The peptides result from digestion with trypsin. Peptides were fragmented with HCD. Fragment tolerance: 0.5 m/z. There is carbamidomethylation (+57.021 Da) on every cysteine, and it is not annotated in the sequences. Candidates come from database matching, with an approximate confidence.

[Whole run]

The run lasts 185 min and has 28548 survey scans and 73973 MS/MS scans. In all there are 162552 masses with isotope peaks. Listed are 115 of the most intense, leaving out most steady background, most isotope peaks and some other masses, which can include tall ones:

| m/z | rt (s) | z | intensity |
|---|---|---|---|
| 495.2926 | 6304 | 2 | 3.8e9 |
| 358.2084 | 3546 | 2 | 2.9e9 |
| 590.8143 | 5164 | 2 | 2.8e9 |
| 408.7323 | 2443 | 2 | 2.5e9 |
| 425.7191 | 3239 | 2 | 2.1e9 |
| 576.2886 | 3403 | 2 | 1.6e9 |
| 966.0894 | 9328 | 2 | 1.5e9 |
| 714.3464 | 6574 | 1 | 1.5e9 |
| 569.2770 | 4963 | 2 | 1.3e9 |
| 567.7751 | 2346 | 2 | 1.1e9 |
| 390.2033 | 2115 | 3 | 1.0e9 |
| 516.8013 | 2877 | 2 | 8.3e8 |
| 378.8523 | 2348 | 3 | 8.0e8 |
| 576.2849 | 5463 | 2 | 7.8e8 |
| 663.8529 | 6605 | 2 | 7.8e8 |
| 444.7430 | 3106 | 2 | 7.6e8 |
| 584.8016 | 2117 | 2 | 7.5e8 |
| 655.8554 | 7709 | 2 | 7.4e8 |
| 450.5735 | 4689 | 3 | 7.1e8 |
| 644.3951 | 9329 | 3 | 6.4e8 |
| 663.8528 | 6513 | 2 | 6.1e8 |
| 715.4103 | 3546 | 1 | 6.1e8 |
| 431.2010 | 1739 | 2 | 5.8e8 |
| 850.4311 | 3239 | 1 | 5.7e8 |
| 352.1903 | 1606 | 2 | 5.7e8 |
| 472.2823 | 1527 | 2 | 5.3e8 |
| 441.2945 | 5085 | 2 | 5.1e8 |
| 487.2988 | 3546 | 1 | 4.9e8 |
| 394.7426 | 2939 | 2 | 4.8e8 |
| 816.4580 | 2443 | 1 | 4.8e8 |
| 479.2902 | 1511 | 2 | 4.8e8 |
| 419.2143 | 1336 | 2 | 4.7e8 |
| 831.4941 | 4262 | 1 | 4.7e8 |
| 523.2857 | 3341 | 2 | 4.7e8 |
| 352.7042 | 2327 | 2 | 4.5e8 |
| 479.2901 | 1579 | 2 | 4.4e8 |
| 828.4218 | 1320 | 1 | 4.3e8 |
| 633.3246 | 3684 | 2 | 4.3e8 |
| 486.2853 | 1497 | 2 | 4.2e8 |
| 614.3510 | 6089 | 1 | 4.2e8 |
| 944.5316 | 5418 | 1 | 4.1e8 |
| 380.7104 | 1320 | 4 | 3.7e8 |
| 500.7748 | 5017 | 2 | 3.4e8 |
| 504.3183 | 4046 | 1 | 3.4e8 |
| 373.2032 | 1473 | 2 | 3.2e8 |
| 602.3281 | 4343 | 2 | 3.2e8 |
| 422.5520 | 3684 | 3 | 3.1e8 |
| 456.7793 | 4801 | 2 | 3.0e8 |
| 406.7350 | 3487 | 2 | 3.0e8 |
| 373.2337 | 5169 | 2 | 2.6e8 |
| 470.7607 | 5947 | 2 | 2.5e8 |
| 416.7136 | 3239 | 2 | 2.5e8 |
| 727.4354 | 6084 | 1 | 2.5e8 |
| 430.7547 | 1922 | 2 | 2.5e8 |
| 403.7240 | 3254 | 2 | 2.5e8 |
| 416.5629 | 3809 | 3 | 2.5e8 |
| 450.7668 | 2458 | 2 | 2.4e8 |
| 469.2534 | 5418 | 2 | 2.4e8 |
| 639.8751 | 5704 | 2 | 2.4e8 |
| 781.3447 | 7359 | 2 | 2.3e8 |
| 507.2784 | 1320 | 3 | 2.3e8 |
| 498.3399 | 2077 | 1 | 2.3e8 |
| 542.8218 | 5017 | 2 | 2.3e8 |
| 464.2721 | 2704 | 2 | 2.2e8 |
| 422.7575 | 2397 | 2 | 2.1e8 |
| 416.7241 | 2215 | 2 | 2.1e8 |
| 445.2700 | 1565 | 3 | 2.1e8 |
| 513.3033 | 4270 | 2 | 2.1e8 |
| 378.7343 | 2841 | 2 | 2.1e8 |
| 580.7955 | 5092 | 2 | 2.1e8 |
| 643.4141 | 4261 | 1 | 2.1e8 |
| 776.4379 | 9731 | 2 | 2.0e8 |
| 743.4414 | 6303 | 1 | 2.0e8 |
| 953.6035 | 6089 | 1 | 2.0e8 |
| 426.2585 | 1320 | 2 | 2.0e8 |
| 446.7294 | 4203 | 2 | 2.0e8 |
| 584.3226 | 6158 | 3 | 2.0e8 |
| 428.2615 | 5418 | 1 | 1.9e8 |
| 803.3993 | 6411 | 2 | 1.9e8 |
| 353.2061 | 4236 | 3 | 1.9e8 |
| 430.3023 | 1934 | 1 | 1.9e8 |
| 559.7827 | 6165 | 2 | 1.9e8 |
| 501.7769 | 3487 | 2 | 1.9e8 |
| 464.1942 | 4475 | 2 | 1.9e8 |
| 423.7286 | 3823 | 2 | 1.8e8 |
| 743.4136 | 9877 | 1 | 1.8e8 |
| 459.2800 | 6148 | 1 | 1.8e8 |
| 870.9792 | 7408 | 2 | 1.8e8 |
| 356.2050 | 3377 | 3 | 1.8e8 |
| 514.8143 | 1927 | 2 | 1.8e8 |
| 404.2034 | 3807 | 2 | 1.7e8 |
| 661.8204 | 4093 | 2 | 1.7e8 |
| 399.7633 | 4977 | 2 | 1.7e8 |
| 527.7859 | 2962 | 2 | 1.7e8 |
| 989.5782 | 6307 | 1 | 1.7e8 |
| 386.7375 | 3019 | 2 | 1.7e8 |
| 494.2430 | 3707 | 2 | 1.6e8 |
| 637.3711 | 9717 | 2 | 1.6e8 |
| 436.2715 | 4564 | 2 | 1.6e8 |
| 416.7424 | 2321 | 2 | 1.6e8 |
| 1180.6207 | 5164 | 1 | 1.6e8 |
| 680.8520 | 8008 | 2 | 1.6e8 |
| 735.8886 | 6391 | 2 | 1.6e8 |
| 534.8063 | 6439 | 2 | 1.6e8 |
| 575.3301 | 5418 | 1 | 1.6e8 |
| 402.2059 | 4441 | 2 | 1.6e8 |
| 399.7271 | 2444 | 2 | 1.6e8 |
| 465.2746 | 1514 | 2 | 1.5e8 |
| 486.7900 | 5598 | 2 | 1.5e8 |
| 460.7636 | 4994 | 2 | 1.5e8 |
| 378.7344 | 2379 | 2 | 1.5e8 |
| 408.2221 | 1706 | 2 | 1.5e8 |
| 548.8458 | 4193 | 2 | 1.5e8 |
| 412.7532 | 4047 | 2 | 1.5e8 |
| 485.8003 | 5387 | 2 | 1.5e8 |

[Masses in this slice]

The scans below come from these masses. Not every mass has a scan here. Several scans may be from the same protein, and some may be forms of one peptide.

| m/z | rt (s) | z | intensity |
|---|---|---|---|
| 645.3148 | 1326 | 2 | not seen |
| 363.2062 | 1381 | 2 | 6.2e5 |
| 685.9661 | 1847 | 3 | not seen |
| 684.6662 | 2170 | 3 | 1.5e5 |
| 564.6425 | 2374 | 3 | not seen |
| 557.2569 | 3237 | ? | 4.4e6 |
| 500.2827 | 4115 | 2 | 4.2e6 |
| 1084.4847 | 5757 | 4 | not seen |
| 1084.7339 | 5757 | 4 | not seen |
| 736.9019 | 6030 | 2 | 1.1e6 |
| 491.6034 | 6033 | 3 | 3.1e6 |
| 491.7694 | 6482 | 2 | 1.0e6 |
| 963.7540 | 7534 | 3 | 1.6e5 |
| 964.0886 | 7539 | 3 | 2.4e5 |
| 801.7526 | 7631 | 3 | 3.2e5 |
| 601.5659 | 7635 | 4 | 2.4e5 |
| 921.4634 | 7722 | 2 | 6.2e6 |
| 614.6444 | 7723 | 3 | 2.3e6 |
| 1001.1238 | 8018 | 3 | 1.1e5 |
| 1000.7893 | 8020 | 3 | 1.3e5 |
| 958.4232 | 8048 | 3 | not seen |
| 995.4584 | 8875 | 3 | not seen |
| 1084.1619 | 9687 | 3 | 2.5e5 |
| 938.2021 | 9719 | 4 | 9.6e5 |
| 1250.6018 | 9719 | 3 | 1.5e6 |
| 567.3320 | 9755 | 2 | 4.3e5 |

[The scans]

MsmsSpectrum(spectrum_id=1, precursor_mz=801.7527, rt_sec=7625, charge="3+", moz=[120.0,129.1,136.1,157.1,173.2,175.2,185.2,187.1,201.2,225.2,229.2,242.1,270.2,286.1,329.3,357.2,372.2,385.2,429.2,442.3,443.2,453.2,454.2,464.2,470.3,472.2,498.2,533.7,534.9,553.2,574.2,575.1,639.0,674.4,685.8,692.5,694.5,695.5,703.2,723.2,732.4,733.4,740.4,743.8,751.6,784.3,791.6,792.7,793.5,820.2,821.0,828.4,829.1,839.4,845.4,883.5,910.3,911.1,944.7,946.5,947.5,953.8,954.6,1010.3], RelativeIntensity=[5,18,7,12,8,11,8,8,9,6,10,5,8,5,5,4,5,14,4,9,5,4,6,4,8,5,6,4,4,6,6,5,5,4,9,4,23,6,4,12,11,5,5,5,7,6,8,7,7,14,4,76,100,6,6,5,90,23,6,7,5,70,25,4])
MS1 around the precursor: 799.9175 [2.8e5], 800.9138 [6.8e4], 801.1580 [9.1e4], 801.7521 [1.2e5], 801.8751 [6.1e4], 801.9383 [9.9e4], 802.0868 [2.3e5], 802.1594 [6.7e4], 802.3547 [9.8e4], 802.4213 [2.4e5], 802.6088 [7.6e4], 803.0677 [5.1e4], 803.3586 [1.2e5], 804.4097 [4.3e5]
Proposed peptide: GVLDLSYGPGPSLRPQNVTSW(+3.99)R (prob. 85%); alternatively another sequence or form (prob. 15%)
Peak assignments: y16^2 = 910.3, y15^2 = 828.4, y17^2 = 953.8, a2 = 129.1, b4 = 385.2, y12^2 = 723.2, b2 = 157.1, y1 = 175.2, b3 = 270.2, immonium Y = 136.1, y13^2 = 751.6, y4 = 553.2, b5 = 498.2, a3 = 242.1, y18^2 = 1010.3, y11^2 = 674.4

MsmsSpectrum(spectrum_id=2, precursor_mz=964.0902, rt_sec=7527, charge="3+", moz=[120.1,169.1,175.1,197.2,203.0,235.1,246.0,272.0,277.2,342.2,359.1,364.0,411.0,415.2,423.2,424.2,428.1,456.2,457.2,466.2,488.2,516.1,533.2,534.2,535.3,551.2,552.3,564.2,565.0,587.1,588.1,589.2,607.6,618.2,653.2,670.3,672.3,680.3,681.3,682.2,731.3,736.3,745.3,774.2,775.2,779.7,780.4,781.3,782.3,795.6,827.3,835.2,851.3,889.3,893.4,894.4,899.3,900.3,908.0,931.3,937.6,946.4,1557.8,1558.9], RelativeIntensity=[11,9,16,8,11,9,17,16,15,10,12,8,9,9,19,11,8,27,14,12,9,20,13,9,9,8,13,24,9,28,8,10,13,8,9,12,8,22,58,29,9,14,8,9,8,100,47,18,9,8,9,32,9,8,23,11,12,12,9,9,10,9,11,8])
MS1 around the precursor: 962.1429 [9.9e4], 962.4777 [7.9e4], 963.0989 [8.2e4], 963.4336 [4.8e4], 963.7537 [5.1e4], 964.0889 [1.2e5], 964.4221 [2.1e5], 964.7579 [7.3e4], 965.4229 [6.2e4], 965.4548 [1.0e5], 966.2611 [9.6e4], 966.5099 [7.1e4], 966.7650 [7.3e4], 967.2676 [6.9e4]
Proposed peptide: DSSSEM(+15.99)FCDQEPVFSPHLVSQGSFR via the M+1 peak (prob. 99%)
Peak assignments: y14^2 = 779.7, y6 = 681.3, y7 = 780.4, y15-H2O^2 = 835.2, y6 M+1 = 682.2, y10^2 = 564.2, y8 = 893.4, y7 M+1 = 781.3, b3-H2O = 272.0, y1 = 175.1, b4-H2O = 359.1, y4 = 466.2, immonium F = 120.1, y8 M+1 = 894.4, y14 = 1557.8, b2 = 203.0, b5-H2O = 488.2, y16^2 = 908.0, y13^2 = 731.3, b6 = 653.2, y20^3 = 795.6, y12-H2O^2 = 672.3, y14 M+1 = 1558.9

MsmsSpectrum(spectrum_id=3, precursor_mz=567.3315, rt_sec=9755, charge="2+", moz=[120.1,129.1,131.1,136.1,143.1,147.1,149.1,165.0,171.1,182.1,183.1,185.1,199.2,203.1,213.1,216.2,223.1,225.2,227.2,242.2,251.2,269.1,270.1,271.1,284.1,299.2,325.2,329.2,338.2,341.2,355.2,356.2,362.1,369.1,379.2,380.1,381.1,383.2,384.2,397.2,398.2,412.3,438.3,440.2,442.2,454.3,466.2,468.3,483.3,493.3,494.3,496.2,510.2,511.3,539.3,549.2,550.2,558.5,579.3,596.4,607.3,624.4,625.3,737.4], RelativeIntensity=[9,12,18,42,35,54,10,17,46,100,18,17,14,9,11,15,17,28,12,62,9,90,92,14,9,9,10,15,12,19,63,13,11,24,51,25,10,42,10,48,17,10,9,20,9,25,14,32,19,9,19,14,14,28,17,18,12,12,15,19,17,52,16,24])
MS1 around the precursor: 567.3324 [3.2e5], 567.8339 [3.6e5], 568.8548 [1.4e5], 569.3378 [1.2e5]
Proposed peptide: GLVLQLIQSY (prob. 99%)
Peak assignments: y1 = 182.1, b3 = 270.1, y2 = 269.1, a3 = 242.2, b6 = 624.4, y3 = 397.2, b2 = 171.1, b4 = 383.2, immonium Y = 136.1, a2 = 143.1, b5 = 511.3, b7 = 737.4, b5-NH3 = 494.3, y3 M+1 = 398.2, b6 M+1 = 625.3, y4 = 510.2, p-H2O^2 = 558.5, b4 M+1 = 384.2, b5-H2O or y4-NH3 = 493.3

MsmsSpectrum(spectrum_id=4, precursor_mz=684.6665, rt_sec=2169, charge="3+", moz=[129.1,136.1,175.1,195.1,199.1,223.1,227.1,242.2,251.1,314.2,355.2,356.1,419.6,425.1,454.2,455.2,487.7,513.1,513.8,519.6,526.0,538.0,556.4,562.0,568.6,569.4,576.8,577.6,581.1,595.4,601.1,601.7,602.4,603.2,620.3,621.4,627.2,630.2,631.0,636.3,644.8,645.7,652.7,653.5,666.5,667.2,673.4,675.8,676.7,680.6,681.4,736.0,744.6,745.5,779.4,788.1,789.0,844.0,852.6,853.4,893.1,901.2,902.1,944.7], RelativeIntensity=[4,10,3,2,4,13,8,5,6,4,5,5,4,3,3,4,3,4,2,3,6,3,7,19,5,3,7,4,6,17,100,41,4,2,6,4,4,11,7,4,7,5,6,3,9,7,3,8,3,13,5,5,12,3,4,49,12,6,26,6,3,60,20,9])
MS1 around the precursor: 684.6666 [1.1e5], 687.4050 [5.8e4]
Proposed peptide: YSPESQAQSVHHQRPGSR via the M+1 peak (prob. 99%)
Peak assignments: y16^3 = 601.1, y16^2 = 901.2, y14^2 = 788.1, y15^2 = 852.6, a2 = 223.1, y12^2 = 680.6, y13^2 = 744.6, y17^3 = 630.2, immonium Y = 136.1, y17^2 = 944.7, b2 = 251.1, y1 = 175.1

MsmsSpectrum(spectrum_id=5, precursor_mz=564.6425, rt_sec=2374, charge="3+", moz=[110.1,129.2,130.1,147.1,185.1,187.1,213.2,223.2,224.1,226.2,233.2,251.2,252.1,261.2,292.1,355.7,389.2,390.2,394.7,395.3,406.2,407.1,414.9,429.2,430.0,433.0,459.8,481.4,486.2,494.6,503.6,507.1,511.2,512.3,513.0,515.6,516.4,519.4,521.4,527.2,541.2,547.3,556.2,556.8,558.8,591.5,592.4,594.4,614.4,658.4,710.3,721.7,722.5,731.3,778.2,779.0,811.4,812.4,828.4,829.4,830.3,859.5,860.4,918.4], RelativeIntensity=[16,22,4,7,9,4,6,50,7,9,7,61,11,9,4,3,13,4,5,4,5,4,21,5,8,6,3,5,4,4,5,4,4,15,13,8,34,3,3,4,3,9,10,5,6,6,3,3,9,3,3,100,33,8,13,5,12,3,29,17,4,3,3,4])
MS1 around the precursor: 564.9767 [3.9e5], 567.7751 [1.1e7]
Proposed peptide: HLPYKPKPPQETEK (prob. 99%)
Peak assignments: y12^2 = 721.7, b2 = 251.2, a2 = 223.2, b13^3 = 516.4, y7 = 828.4, y1-H2O = 129.2, y7^2 = 414.9, y7 M+1 = 829.4, immonium H = 110.1, y13^2 = 778.2, y7-NH3 = 811.4, y6 = 731.3, y1 = 147.1, b2-H2O = 233.2, y10^2 = 591.5, b7^2 = 433.0, b4 = 511.2, b11^2 = 658.4, y7-NH3 M+1 = 812.4

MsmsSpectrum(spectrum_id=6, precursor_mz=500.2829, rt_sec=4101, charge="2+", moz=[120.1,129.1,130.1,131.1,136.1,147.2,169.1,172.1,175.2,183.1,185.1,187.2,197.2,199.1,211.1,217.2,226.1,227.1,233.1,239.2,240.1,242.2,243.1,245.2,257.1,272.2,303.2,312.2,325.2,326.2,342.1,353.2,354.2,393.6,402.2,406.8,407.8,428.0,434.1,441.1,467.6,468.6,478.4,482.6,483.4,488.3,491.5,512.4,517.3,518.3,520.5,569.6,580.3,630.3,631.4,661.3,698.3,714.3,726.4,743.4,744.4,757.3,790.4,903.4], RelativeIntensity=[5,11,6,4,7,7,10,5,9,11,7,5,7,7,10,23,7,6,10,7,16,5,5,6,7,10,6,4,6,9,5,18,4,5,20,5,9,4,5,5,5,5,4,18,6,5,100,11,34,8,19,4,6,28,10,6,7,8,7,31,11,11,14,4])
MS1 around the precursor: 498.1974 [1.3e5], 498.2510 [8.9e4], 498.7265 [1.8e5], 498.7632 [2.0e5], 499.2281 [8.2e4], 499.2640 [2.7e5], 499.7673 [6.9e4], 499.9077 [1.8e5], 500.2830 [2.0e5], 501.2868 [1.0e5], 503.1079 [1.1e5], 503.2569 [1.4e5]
Proposed peptide: QQLLDVQR (prob. 99%)
Peak assignments: p-H2O^2 = 491.5, y4 = 517.3, y6 = 743.4, y5 = 630.3, y3 = 402.2, b3-NH3 = 353.2, b2-NH3 = 240.1, y6 M+1 = 744.4, y5 M+1 = 631.4, y1 = 175.2, y4 M+1 = 518.3, b2-H2O = 239.2, b2 = 257.1, y6-NH3 = 726.4, b5-H2O = 580.3, y2 = 303.2, b3-NH3 M+1 = 354.2

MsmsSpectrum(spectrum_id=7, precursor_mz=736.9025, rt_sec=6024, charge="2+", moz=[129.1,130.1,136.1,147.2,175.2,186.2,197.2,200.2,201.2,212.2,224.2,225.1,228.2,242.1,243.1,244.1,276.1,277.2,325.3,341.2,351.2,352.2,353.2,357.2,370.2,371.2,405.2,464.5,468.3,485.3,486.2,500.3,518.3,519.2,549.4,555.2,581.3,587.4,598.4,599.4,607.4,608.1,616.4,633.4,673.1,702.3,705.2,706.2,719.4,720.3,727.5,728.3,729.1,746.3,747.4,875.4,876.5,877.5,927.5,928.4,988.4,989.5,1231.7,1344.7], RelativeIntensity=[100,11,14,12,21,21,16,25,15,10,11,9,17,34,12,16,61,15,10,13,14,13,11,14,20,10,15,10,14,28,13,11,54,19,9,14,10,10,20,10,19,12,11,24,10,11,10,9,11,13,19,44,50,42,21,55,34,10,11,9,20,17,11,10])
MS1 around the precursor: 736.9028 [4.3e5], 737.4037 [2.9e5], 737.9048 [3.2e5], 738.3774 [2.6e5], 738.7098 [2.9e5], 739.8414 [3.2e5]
Proposed peptide: KLQDLELDLETR (prob. 99%)
Peak assignments: y2 = 276.1, y7 = 875.4, y4 = 518.3, p-H2O^2 = 728.3, y6 = 746.3, b2 = 242.1, y7 M+1 = 876.5, b4 = 485.3, y5 = 633.4, y6 M+1 = 747.4, y1 = 175.2, y8 = 988.4, b3 = 370.2, b5 = 598.4, y4 M+1 = 519.2, y3 = 405.2, b4-NH3 = 468.3, y10^2 or y5-NH3 = 616.4, a8 = 927.5, y10 = 1231.7, b2-H2O = 224.2, b5-NH3 = 581.3, b5 M+1 = 599.4, y11 = 1344.7, y11^2 = 673.1

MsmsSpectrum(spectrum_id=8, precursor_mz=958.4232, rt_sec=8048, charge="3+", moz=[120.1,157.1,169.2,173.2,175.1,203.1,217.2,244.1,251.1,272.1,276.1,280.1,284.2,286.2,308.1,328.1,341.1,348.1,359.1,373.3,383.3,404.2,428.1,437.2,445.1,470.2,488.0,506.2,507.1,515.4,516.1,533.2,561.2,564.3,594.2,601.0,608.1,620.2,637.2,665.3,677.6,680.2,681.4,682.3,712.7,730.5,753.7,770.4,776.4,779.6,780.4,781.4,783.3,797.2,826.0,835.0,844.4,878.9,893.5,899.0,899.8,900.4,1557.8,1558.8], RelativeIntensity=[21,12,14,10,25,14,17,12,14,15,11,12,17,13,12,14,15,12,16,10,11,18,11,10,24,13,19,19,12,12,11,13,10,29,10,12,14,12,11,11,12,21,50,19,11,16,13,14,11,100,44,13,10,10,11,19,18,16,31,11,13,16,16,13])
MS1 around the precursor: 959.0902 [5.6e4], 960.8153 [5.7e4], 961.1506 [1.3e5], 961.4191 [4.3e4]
Proposed peptide: DSSSEMFCDQEPVFSPHLVSQGSFR (prob. 99%)
Peak assignments: y14^2 = 779.6, y6 = 681.4, y7 = 780.4, y8 = 893.5, y10^2 = 564.3, y1 = 175.1, immonium F = 120.1, y15-H2O^2 = 835.0, b5 = 506.2, y6 M+1 = 682.3, y15^2 = 844.4, b4-H2O = 359.1, y14 = 1557.8, b3-H2O = 272.1, y6^2 = 341.1, b2 = 203.1, y14-H2O^2 = 770.4, y7 M+1 = 781.4, y14 M+1 = 1558.8, y1-H2O = 157.1, b6 = 637.2, y16-H2O^2 = 899.0, y5 = 594.2

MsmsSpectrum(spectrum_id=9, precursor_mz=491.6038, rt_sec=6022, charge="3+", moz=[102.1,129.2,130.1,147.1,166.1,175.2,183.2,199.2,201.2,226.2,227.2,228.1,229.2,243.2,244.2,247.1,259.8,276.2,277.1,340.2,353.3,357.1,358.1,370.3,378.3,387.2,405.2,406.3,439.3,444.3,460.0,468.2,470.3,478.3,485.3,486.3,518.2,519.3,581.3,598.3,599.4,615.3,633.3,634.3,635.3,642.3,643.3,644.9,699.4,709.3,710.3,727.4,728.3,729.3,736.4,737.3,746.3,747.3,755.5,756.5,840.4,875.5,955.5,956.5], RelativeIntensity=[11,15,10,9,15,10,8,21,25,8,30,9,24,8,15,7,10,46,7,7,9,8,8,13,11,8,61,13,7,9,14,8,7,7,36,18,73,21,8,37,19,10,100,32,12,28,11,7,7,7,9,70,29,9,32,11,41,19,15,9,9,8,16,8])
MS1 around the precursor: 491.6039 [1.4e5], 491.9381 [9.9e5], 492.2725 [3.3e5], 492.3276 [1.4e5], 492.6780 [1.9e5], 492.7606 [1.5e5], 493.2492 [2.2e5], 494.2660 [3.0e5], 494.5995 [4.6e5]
Same neutral mass as scan 7, in a different charge state and at about the same time. The peaks in common include scan 7's b5, y1, y2, y3, y4, y5, y6 and y7.
Proposed peptide: KLQDLELDLETR (prob. 99%)
Peak assignments: y5 = 633.3, y4 = 518.2, b6 = 727.4, y3 = 405.2, y2 = 276.2, y6 = 746.3, b5 = 598.3, b4 = 485.3, y5 M+1 = 634.3, b6 M+1 = 728.3, y4 M+1 = 519.3, y6 M+1 = 747.3, b8 = 955.5, b3 = 370.3, y3 M+1 = 406.3, y1 = 175.2, y4^2 = 259.8, y5-H2O = 615.3, b7 = 840.4, b4-NH3 = 468.2, y3-H2O = 387.2, y7 = 875.5, b5-NH3 = 581.3, b8 M+1 = 956.5, b4^2 = 243.2, b8^2 = 478.3, a6 = 699.4, b6-H2O = 709.3

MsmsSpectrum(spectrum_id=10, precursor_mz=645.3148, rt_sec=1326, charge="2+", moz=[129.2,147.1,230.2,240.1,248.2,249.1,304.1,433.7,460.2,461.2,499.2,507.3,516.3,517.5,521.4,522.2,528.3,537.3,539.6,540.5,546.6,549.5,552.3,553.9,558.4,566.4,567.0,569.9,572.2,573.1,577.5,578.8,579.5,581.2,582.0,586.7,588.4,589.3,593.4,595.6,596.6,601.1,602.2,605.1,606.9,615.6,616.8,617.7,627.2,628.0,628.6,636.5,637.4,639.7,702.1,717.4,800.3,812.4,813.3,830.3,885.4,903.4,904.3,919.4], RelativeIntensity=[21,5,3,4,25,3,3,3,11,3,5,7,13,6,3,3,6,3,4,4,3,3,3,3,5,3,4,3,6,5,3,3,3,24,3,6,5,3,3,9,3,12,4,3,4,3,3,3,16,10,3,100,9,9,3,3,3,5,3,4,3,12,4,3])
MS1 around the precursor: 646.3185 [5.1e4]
Proposed peptide: EEKGEEKPDTK (prob. 99%)
Peak assignments: p-H2O^2 = 636.5, y2 = 248.2, y10^2 = 581.2, y1-H2O = 129.2, y9^2 = 516.3, y8 = 903.4, y4 = 460.2, y1 = 147.1, y5 = 588.4, b7-H2O = 812.4, y8 M+1 = 904.3, b7 = 830.3, y6 = 717.4, y2-H2O = 230.2, y8-H2O = 885.4, y4 M+1 = 461.2

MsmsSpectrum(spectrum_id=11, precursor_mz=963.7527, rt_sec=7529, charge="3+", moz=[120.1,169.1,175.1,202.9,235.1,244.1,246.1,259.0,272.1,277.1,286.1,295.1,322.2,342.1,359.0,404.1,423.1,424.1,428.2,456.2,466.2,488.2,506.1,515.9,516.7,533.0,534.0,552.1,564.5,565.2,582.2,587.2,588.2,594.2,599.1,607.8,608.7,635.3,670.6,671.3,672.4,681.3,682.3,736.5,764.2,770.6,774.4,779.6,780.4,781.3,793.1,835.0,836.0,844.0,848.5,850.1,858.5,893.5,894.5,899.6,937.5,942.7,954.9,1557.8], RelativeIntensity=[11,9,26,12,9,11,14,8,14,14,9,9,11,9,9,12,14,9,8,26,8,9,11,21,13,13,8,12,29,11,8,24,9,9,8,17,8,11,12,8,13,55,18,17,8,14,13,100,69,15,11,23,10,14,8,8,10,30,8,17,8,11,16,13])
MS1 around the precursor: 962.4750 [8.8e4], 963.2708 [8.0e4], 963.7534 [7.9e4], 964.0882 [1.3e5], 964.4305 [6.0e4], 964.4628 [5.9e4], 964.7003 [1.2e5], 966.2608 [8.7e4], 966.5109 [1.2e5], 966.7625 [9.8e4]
Against scan 8, this peptide measures about 15.99 Da heavier. Recurring here: that scan's y5, y6, y7, y8, y10^2, y14, y14^2 and y15^2.
Proposed peptide: DSSSEM(+15.99)FCDQEPVFSPHLVSQGSFR (prob. 99%)
Peak assignments: y14^2 = 779.6, y7 = 780.4, y6 = 681.3, y8 = 893.5, y10^2 = 564.5, y1 = 175.1, y15-H2O^2 = 835.0, y9^2 = 515.9, y6 M+1 = 682.3, y11^2 = 607.8, y7 M+1 = 781.3, y14-H2O^2 = 770.6, b3-H2O = 272.1, y15^2 = 844.0, y14 = 1557.8, y12-H2O^2 = 672.4, b6-H2O = 635.3, immonium F = 120.1, y2 = 322.2, b5 = 506.1, b5-H2O = 488.2, y5 = 594.2, y8 M+1 = 894.5, y4 = 466.2

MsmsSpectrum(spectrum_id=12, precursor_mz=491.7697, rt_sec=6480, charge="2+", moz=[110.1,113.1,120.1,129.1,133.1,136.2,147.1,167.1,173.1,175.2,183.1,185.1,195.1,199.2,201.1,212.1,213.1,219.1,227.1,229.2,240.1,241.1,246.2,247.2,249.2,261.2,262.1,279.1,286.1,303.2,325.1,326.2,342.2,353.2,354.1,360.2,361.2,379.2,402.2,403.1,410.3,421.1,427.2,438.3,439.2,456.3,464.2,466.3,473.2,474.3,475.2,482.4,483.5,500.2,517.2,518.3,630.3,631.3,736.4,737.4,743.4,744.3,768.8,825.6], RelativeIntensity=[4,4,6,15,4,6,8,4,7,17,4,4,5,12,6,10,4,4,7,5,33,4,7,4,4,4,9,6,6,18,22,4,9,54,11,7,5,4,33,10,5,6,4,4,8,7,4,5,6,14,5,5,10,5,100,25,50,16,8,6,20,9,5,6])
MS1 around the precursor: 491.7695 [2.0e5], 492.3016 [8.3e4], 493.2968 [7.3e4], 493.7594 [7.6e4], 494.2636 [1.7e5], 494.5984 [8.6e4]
Relative to scan 6, the neutral mass is about 17.03 Da lighter. Shared peaks include that scan's y1, y2, y3, y4, y5 and y6. Shifted by that mass: that scan's b2 to 240.1.
Proposed peptide: (-17.03)-QQLLDVQR (prob. 99%)
Peak assignments: y4 = 517.2, b3 = 353.2, y5 = 630.3, y3 = 402.2, b2 = 240.1, y4 M+1 = 518.3, a3 = 325.1, y6 = 743.4, y2 = 303.2, y1 = 175.2, y5 M+1 = 631.3, b3 M+1 = 354.1, a2 = 212.1, y3 M+1 = 403.1, y6 M+1 = 744.3, y2-NH3 = 286.1, b4 = 466.3, y4-NH3 = 500.2, a4 = 438.3

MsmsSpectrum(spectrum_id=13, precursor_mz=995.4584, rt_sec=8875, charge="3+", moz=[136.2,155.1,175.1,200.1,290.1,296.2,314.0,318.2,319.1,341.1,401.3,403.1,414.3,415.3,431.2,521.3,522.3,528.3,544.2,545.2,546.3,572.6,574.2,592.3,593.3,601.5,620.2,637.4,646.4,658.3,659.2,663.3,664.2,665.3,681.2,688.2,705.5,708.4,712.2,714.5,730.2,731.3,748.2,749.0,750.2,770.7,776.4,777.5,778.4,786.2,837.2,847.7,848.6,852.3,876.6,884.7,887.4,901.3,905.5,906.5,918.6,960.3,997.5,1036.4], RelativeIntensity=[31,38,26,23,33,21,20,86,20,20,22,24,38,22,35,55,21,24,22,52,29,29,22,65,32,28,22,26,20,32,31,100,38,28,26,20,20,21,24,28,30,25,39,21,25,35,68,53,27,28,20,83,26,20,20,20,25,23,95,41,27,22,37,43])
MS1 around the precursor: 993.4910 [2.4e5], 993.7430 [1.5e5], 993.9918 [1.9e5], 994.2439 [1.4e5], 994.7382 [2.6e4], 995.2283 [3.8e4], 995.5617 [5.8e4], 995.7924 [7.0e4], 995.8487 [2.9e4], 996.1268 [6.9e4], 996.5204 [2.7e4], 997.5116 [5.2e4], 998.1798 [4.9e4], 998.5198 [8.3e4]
Proposed peptide: YIHCSSPDTTEPGYINIMELAASVCR (prob. 99%)
Peak assignments: y6 = 663.3, y8 = 905.5, y15^2 = 847.7, y7 = 776.4, y5 = 592.3, y4 = 521.3, y9 = 1036.4, y8 M+1 = 906.5, b6 = 748.2, y6 M+1 = 664.2, b3 = 414.3, y13^2 = 770.7, y5 M+1 = 593.3, immonium Y = 136.2, b13-H2O^2 = 714.5, b16^2 = 918.6, y1 = 175.1, b4 = 574.2, b8 = 960.3, y4 M+1 = 522.3, b11^2 or y6-NH3 = 646.4, b15-H2O^2 = 852.3

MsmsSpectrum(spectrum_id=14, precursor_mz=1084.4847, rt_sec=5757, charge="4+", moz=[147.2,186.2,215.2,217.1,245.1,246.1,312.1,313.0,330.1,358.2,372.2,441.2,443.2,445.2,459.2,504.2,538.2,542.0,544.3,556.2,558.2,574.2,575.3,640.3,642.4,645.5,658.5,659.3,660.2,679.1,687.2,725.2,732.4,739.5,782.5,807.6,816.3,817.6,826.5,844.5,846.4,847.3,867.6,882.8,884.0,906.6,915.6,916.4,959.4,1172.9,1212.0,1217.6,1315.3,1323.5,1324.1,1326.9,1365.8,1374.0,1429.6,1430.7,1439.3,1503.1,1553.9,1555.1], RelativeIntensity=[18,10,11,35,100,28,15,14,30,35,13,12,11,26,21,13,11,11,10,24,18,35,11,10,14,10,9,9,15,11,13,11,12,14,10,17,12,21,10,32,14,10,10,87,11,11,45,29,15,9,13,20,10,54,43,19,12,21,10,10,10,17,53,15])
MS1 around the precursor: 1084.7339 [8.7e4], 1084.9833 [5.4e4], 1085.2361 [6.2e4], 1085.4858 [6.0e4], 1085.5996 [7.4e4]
Proposed peptide: DELTDLDQSNVTEETPEGEEHHPVADTENKENEVEEVK (prob. 90%)
Peak assignments: b2 = 245.1, y23^3 = 882.8, y23^2 = 1323.5, y16^2 = 915.6, b5 = 574.2, b3 = 358.2, a2 = 217.1, a3 = 330.1, y2 = 246.1, b5-H2O = 556.2, y14^2 = 817.6, y24^2 = 1374.0, b4 = 459.2, y10 = 1217.6, y1 = 147.2, y26^2 = 1503.1, y25^3 or b17^2 = 959.4, y7 = 846.4, b6 = 687.2, y4 = 504.2, b4-H2O = 441.2, y6 = 732.4, b5 M+1 = 575.3, y12-NH3 = 1430.7

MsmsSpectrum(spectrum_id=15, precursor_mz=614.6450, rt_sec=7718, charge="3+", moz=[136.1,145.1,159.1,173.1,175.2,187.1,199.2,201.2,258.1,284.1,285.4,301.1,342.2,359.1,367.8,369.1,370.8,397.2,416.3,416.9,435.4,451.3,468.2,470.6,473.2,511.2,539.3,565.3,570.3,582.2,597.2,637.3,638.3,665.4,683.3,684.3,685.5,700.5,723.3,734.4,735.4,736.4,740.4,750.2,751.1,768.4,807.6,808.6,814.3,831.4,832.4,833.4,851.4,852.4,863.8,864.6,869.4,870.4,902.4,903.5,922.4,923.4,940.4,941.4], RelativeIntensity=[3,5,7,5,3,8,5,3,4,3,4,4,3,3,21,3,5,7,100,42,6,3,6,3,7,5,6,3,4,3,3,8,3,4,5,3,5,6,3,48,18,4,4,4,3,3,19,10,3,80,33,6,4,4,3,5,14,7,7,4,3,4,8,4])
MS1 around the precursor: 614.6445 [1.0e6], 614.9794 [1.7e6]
Proposed peptide: TAWNPLGEAAPPGELYR (prob. 99%)
Peak assignments: y7^2 = 416.3, y7 = 831.4, y6 = 734.4, y7 M+1 = 832.4, y6^2 = 367.8, y6 M+1 = 735.4, b8 = 869.4, y5 = 637.3, b9 = 940.4, y8 = 902.4, immonium W = 159.1, b8 M+1 = 870.4, b4 = 473.2, b6 = 683.3, b2 = 173.1, y13^2 = 685.5, a2 = 145.1, b5 = 570.3, b8-H2O = 851.4, b9 M+1 = 941.4, b7 = 740.4, b6-H2O = 665.4, y8 M+1 = 903.5, immonium Y = 136.1, y5 M+1 = 638.3, y3 = 451.3, y1 = 175.2, b3 = 359.1, b6 M+1 = 684.3

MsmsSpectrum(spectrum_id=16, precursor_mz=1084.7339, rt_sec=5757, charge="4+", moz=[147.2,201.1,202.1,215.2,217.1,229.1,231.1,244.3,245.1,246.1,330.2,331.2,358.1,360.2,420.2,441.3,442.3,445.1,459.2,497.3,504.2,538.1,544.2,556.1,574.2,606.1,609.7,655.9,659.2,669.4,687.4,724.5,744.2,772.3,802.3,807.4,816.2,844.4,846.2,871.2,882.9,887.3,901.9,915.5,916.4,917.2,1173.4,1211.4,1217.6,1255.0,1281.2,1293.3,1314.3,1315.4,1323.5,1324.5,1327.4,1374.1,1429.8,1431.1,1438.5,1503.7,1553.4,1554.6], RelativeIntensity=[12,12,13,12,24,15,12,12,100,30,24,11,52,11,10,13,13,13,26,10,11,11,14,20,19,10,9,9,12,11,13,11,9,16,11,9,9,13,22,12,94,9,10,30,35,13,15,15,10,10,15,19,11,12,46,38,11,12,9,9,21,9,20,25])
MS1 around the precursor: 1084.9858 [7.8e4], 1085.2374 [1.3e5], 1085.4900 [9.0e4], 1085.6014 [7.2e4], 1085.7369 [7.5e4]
Proposed peptide: DELTDLDQSNVTEETPEGEEHHPVADTENKENEVEEVK via the M+1 peak (prob. 25%); alternatively DELTDLDQSNVTEETPEGEEHHPVADTEN(+0.98)KENEVEEVK (prob. 10%); alternatively DELTDLDQSN(+0.98)VTEETPEGEEHHPVADTENKENEVEEVK (prob. 10%); alternatively another sequence or form (prob. 55%)
Peak assignments (top candidate): b2 = 245.1, y23^3 = 882.9, b3 = 358.1, y23^2 = 1323.5, y24^3 = 916.4, y16^2 = 915.5, y2 = 246.1, b4 = 459.2, a2 = 217.1, y7 = 846.2, y25^2 = 1438.5, y27^2 = 1553.4, b5-H2O = 556.1, b5 = 574.2, y2-NH3 = 229.1, b4-H2O = 441.3, y1 = 147.2, b7 = 802.3, y4 = 504.2, y12^2 = 724.5, y10 = 1217.6

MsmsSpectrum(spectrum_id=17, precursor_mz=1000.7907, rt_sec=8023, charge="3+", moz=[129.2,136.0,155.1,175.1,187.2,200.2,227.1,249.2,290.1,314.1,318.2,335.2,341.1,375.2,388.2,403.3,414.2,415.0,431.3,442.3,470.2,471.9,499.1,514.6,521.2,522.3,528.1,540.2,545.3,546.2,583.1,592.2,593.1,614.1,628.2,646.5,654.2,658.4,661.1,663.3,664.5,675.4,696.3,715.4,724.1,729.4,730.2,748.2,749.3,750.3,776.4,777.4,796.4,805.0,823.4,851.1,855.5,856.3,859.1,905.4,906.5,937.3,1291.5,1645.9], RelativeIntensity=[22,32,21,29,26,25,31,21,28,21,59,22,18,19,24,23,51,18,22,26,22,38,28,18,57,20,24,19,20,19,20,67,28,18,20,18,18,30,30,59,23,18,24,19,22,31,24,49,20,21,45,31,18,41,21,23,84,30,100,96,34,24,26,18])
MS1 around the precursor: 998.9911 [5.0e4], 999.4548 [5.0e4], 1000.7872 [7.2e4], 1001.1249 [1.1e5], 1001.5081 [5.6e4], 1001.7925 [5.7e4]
Against scan 13, the neutral mass is about 16.00 Da heavier. The peaks in common include that scan's b3, b6, y1, y4, y5, y6, y7 and y8. Shifted by that mass, divided by the ion's charge: that scan's y15^2 to 855.5.
Proposed peptide: YIHCSSPDTTEPGYINIM(+15.99)ELAASVCR (prob. 99%)
Peak assignments: y8 = 905.4, y15^2 = 855.5, y5 = 592.2, y6 = 663.3, y4 = 521.2, b3 = 414.2, b6 = 748.2, y7 = 776.4, b14^2 = 805.0, y8 M+1 = 906.5, immonium Y = 136.0, b5 = 661.1, y1 = 175.1, y5 M+1 = 593.1, b11 = 1291.5, y6 M+1 = 664.5, y2 = 335.2, a2 = 249.2, b6 M+1 = 749.3, y4 M+1 = 522.3, b3 M+1 = 415.0, b11^2 = 646.5

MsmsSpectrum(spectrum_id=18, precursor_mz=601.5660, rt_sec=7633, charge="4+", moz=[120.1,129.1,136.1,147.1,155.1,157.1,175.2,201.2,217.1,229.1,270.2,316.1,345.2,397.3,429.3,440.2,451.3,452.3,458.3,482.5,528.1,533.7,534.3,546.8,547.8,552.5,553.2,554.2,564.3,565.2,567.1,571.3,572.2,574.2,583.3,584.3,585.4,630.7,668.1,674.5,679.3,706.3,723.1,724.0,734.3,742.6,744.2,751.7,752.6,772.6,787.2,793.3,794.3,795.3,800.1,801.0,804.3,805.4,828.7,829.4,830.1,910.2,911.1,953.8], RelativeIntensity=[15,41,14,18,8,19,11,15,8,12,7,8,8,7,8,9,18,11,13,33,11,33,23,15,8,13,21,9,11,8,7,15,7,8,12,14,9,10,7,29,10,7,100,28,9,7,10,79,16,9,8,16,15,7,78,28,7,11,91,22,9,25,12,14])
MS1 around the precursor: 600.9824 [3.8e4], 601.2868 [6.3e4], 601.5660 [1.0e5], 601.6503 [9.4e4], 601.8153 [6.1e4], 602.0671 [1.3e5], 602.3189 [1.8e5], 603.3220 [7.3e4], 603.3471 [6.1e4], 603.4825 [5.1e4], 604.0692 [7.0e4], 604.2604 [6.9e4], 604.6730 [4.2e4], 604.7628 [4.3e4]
Same neutral mass as scan 1, in a different charge state and at about the same time. The peaks in common include that scan's y1, y4, y11^2, y12^2, y13^2, y15^2, y16^2 and y17^2.
Proposed peptide: GVLDLSYGPGPSLRPQNVTSW(+3.99)R (prob. 85%); alternatively another sequence or form (prob. 15%)
Peak assignments: y12^2 = 723.1, y15^2 = 828.7, y13^2 = 751.7, y14^2 = 800.1, a2 = 129.1, y14^3 = 533.7, y12^3 = 482.5, y11^2 = 674.5, y16^2 = 910.2, y4 = 553.2, b2 = 157.1, immonium Y = 136.1, y17^2 = 953.8, b8 = 805.4, y1 = 175.2, y4 M+1 = 554.2, b3 = 270.2, y13-H2O^2 = 742.6

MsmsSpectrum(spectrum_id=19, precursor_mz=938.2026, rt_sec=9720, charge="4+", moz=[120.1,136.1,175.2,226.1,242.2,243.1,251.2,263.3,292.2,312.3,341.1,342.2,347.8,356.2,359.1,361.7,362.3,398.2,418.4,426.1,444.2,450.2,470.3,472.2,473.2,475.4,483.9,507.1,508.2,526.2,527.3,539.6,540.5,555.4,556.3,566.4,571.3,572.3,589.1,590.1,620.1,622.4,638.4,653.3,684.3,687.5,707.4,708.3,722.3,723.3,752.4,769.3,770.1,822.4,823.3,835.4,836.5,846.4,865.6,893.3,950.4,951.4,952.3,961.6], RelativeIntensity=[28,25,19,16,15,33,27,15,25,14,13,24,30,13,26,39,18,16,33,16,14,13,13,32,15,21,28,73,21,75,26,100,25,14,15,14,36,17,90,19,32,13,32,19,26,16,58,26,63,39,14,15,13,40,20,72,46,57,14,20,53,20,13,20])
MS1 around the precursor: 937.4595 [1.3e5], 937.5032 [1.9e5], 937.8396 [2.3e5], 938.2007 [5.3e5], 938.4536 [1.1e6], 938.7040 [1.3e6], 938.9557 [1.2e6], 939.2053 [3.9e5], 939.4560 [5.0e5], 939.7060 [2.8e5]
Proposed peptide: HLFQPVINQVVDFYQPTCIVLQCGADSLGCDR (prob. 99%)
Peak assignments: b9^2 = 539.6, b10^2 = 589.1, b4 = 526.2, y4 = 507.1, b7 = 835.4, b6 = 722.3, y6 = 707.4, y9 = 950.4, b7 M+1 = 836.5, y7 = 822.4, b6^2 = 361.7, b6 M+1 = 723.3, b7^2 = 418.4, b11^2 = 638.4, y5 or y11^2 = 620.1, immonium F = 120.1, b2 = 251.2, y6 M+1 = 708.3, b4 M+1 = 527.3, immonium Y = 136.1, b8^2 = 475.4, y8 = 893.3, y7 M+1 = 823.3, y17^2 = 961.6, y9 M+1 = 951.4, y1 = 175.2, b3 = 398.2, b13^2 = 769.3, b5^2 = 312.3, y3 = 450.2

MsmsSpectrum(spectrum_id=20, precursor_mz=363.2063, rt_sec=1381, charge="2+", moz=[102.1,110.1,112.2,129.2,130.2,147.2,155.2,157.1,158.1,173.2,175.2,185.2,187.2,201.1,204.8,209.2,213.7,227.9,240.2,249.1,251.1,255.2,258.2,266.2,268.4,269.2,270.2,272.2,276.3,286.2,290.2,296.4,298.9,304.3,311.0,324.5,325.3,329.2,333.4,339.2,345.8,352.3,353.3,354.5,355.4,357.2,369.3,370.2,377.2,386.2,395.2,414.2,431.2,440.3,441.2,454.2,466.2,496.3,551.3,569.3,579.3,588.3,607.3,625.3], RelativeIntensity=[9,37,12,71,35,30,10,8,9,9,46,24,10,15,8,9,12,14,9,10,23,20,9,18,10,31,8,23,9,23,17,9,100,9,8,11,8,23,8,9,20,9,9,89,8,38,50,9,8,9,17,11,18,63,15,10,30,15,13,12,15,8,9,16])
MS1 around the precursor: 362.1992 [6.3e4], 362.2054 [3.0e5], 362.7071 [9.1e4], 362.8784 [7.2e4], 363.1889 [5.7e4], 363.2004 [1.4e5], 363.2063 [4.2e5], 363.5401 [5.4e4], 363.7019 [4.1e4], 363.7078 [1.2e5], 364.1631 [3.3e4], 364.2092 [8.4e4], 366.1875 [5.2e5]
Proposed peptide: ATLAGHR (prob. 90%)
Peak assignments: p-H2O^2 = 354.5, y4 = 440.3, y3 = 369.3, y1 = 175.2, b4 = 357.2, immonium H = 110.1, b3 = 286.2, y4 M+1 = 441.2, b6 = 551.3, b5 = 414.2, b2-H2O = 155.2, y3 M+1 = 370.2, b2 = 173.2, a3 = 258.2, y1-NH3 = 158.1, y1-H2O = 157.1

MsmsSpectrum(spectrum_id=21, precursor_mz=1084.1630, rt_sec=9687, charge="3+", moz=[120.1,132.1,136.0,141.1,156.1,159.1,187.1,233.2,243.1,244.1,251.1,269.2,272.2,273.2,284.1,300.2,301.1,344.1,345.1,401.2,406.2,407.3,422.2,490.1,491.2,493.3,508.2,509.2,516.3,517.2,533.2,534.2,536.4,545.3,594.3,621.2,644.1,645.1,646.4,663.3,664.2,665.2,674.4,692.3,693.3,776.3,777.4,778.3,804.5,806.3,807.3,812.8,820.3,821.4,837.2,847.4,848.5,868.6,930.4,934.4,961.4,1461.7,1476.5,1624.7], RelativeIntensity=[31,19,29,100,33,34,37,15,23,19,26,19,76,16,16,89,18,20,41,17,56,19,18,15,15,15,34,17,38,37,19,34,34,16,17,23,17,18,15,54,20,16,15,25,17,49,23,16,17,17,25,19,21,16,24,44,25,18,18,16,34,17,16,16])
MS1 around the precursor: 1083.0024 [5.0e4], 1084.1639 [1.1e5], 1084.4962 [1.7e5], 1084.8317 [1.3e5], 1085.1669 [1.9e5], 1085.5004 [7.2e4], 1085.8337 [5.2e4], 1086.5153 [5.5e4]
Proposed peptide: LWTDQYEEAFTNQYSADVQNALEQHLH (prob. 99%)
Peak assignments: b2 = 300.2, a2 = 272.2, y3 = 406.2, y5 = 663.3, y6 = 776.3, y7 = 847.4, b4 = 516.3, y4 = 534.2, y8 = 961.4, immonium W = 159.1, y1 = 156.1, immonium F = 120.1, immonium Y = 136.0, y2-H2O = 251.1, b6 = 807.3, y7 M+1 = 848.5, y6 M+1 = 777.4, y5 M+1 = 664.2, b8^2 = 533.2, y2 = 269.2, y14^2 = 812.8, y3 M+1 = 407.3, y13 = 1461.7, b3 = 401.2, y14 = 1624.7, y16^2 = 934.4, y9^2 = 545.3, y25^2 = 1476.5

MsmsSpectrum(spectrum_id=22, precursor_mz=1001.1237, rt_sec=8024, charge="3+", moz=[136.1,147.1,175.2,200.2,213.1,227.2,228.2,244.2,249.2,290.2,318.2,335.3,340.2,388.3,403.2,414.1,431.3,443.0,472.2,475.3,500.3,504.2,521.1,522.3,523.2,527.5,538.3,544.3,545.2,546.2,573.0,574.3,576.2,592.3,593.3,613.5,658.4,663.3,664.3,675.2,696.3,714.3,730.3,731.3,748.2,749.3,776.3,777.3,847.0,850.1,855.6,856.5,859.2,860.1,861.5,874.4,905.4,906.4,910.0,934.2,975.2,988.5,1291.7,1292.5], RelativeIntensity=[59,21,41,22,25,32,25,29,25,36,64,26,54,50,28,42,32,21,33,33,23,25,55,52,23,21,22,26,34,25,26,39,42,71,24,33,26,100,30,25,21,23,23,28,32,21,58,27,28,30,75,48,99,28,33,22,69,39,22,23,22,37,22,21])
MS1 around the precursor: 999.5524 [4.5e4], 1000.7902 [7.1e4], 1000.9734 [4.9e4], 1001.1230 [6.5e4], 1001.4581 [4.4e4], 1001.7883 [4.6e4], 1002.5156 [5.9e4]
Proposed peptide: YIHCSSPDTTEPGYINIM(+15.99)ELAASVCR via the M+1 peak (prob. 98%)
Peak assignments: y6 = 663.3, y15^2 = 855.6, y5 = 592.3, y8 = 905.4, immonium Y = 136.1, y7 = 776.3, y4 = 521.1, b3 = 414.1, y1 = 175.2, y8 M+1 = 906.4, b4 = 574.3, b15^2 = 861.5, b6 = 748.2, y6 M+1 = 664.3, y7 M+1 = 777.3, y4-NH3 = 504.2, y5 M+1 = 593.3, b13-H2O^2 = 714.3, b6-H2O = 730.3, b17^2 = 975.2

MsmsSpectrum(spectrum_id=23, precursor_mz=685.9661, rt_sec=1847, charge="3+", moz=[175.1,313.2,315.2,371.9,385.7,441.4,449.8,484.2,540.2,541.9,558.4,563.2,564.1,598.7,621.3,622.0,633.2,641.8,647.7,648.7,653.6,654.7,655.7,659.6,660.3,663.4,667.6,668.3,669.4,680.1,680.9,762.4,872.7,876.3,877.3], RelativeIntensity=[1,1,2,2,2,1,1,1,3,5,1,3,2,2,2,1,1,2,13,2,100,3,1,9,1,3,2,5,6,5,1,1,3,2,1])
Proposed peptide: RRPSGSEQS(+79.97)DNESVQSGR (prob. 75%); alternatively RRPS(+79.97)GSEQSDNESVQSGR (prob. 10%); alternatively RRPSGS(+79.97)EQSDNESVQSGR (prob. 5%)
The site of the modification is ambiguous.
Peak assignments (top candidate): p-H3PO4^3 = 653.6, b11^2 = 647.7, y12-H3PO4^2 = 659.6, p-H2O^3 = 680.1, b10-H3PO4^2 = 541.9, y16^2 = 872.7, b12-H3PO4^2 = 663.4, b7^2 = 385.7, b11-H3PO4^2 = 598.7

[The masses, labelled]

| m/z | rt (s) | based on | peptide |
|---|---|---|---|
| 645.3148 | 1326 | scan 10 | EEKGEEKPDTK |
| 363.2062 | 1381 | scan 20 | ATLAGHR |
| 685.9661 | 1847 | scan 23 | RRPSGSEQS(+79.97)DNESVQSGR (site uncertain) |
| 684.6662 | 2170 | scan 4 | YSPESQAQSVHHQRPGSR via the M+1 peak |
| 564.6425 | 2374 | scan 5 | HLPYKPKPPQETEK |
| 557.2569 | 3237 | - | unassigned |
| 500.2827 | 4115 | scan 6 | QQLLDVQR |
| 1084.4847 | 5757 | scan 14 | DELTDLDQSNVTEETPEGEEHHPVADTENKENEVEEVK |
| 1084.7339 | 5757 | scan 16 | DELTDLDQSNVTEETPEGEEHHPVADTENKENEVEEVK via the M+1 peak (only a guess) |
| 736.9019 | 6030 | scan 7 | KLQDLELDLETR |
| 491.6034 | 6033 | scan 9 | KLQDLELDLETR |
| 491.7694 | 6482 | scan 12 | (-17.03)-QQLLDVQR |
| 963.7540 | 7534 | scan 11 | DSSSEM(+15.99)FCDQEPVFSPHLVSQGSFR |
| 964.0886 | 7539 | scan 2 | DSSSEM(+15.99)FCDQEPVFSPHLVSQGSFR via the M+1 peak |
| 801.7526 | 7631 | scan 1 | GVLDLSYGPGPSLRPQNVTSW(+3.99)R |
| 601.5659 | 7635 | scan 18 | GVLDLSYGPGPSLRPQNVTSW(+3.99)R |
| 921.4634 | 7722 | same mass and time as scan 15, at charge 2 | TAWNPLGEAAPPGELYR |
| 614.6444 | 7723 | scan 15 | TAWNPLGEAAPPGELYR |
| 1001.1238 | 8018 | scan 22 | YIHCSSPDTTEPGYINIM(+15.99)ELAASVCR via the M+1 peak |
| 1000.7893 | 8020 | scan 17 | YIHCSSPDTTEPGYINIM(+15.99)ELAASVCR |
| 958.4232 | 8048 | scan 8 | DSSSEMFCDQEPVFSPHLVSQGSFR |
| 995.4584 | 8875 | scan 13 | YIHCSSPDTTEPGYINIMELAASVCR |
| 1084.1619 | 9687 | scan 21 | LWTDQYEEAFTNQYSADVQNALEQHLH |
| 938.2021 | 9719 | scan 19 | HLFQPVINQVVDFYQPTCIVLQCGADSLGCDR |
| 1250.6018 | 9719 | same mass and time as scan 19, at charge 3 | HLFQPVINQVVDFYQPTCIVLQCGADSLGCDR |
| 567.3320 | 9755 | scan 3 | GLVLQLIQSY |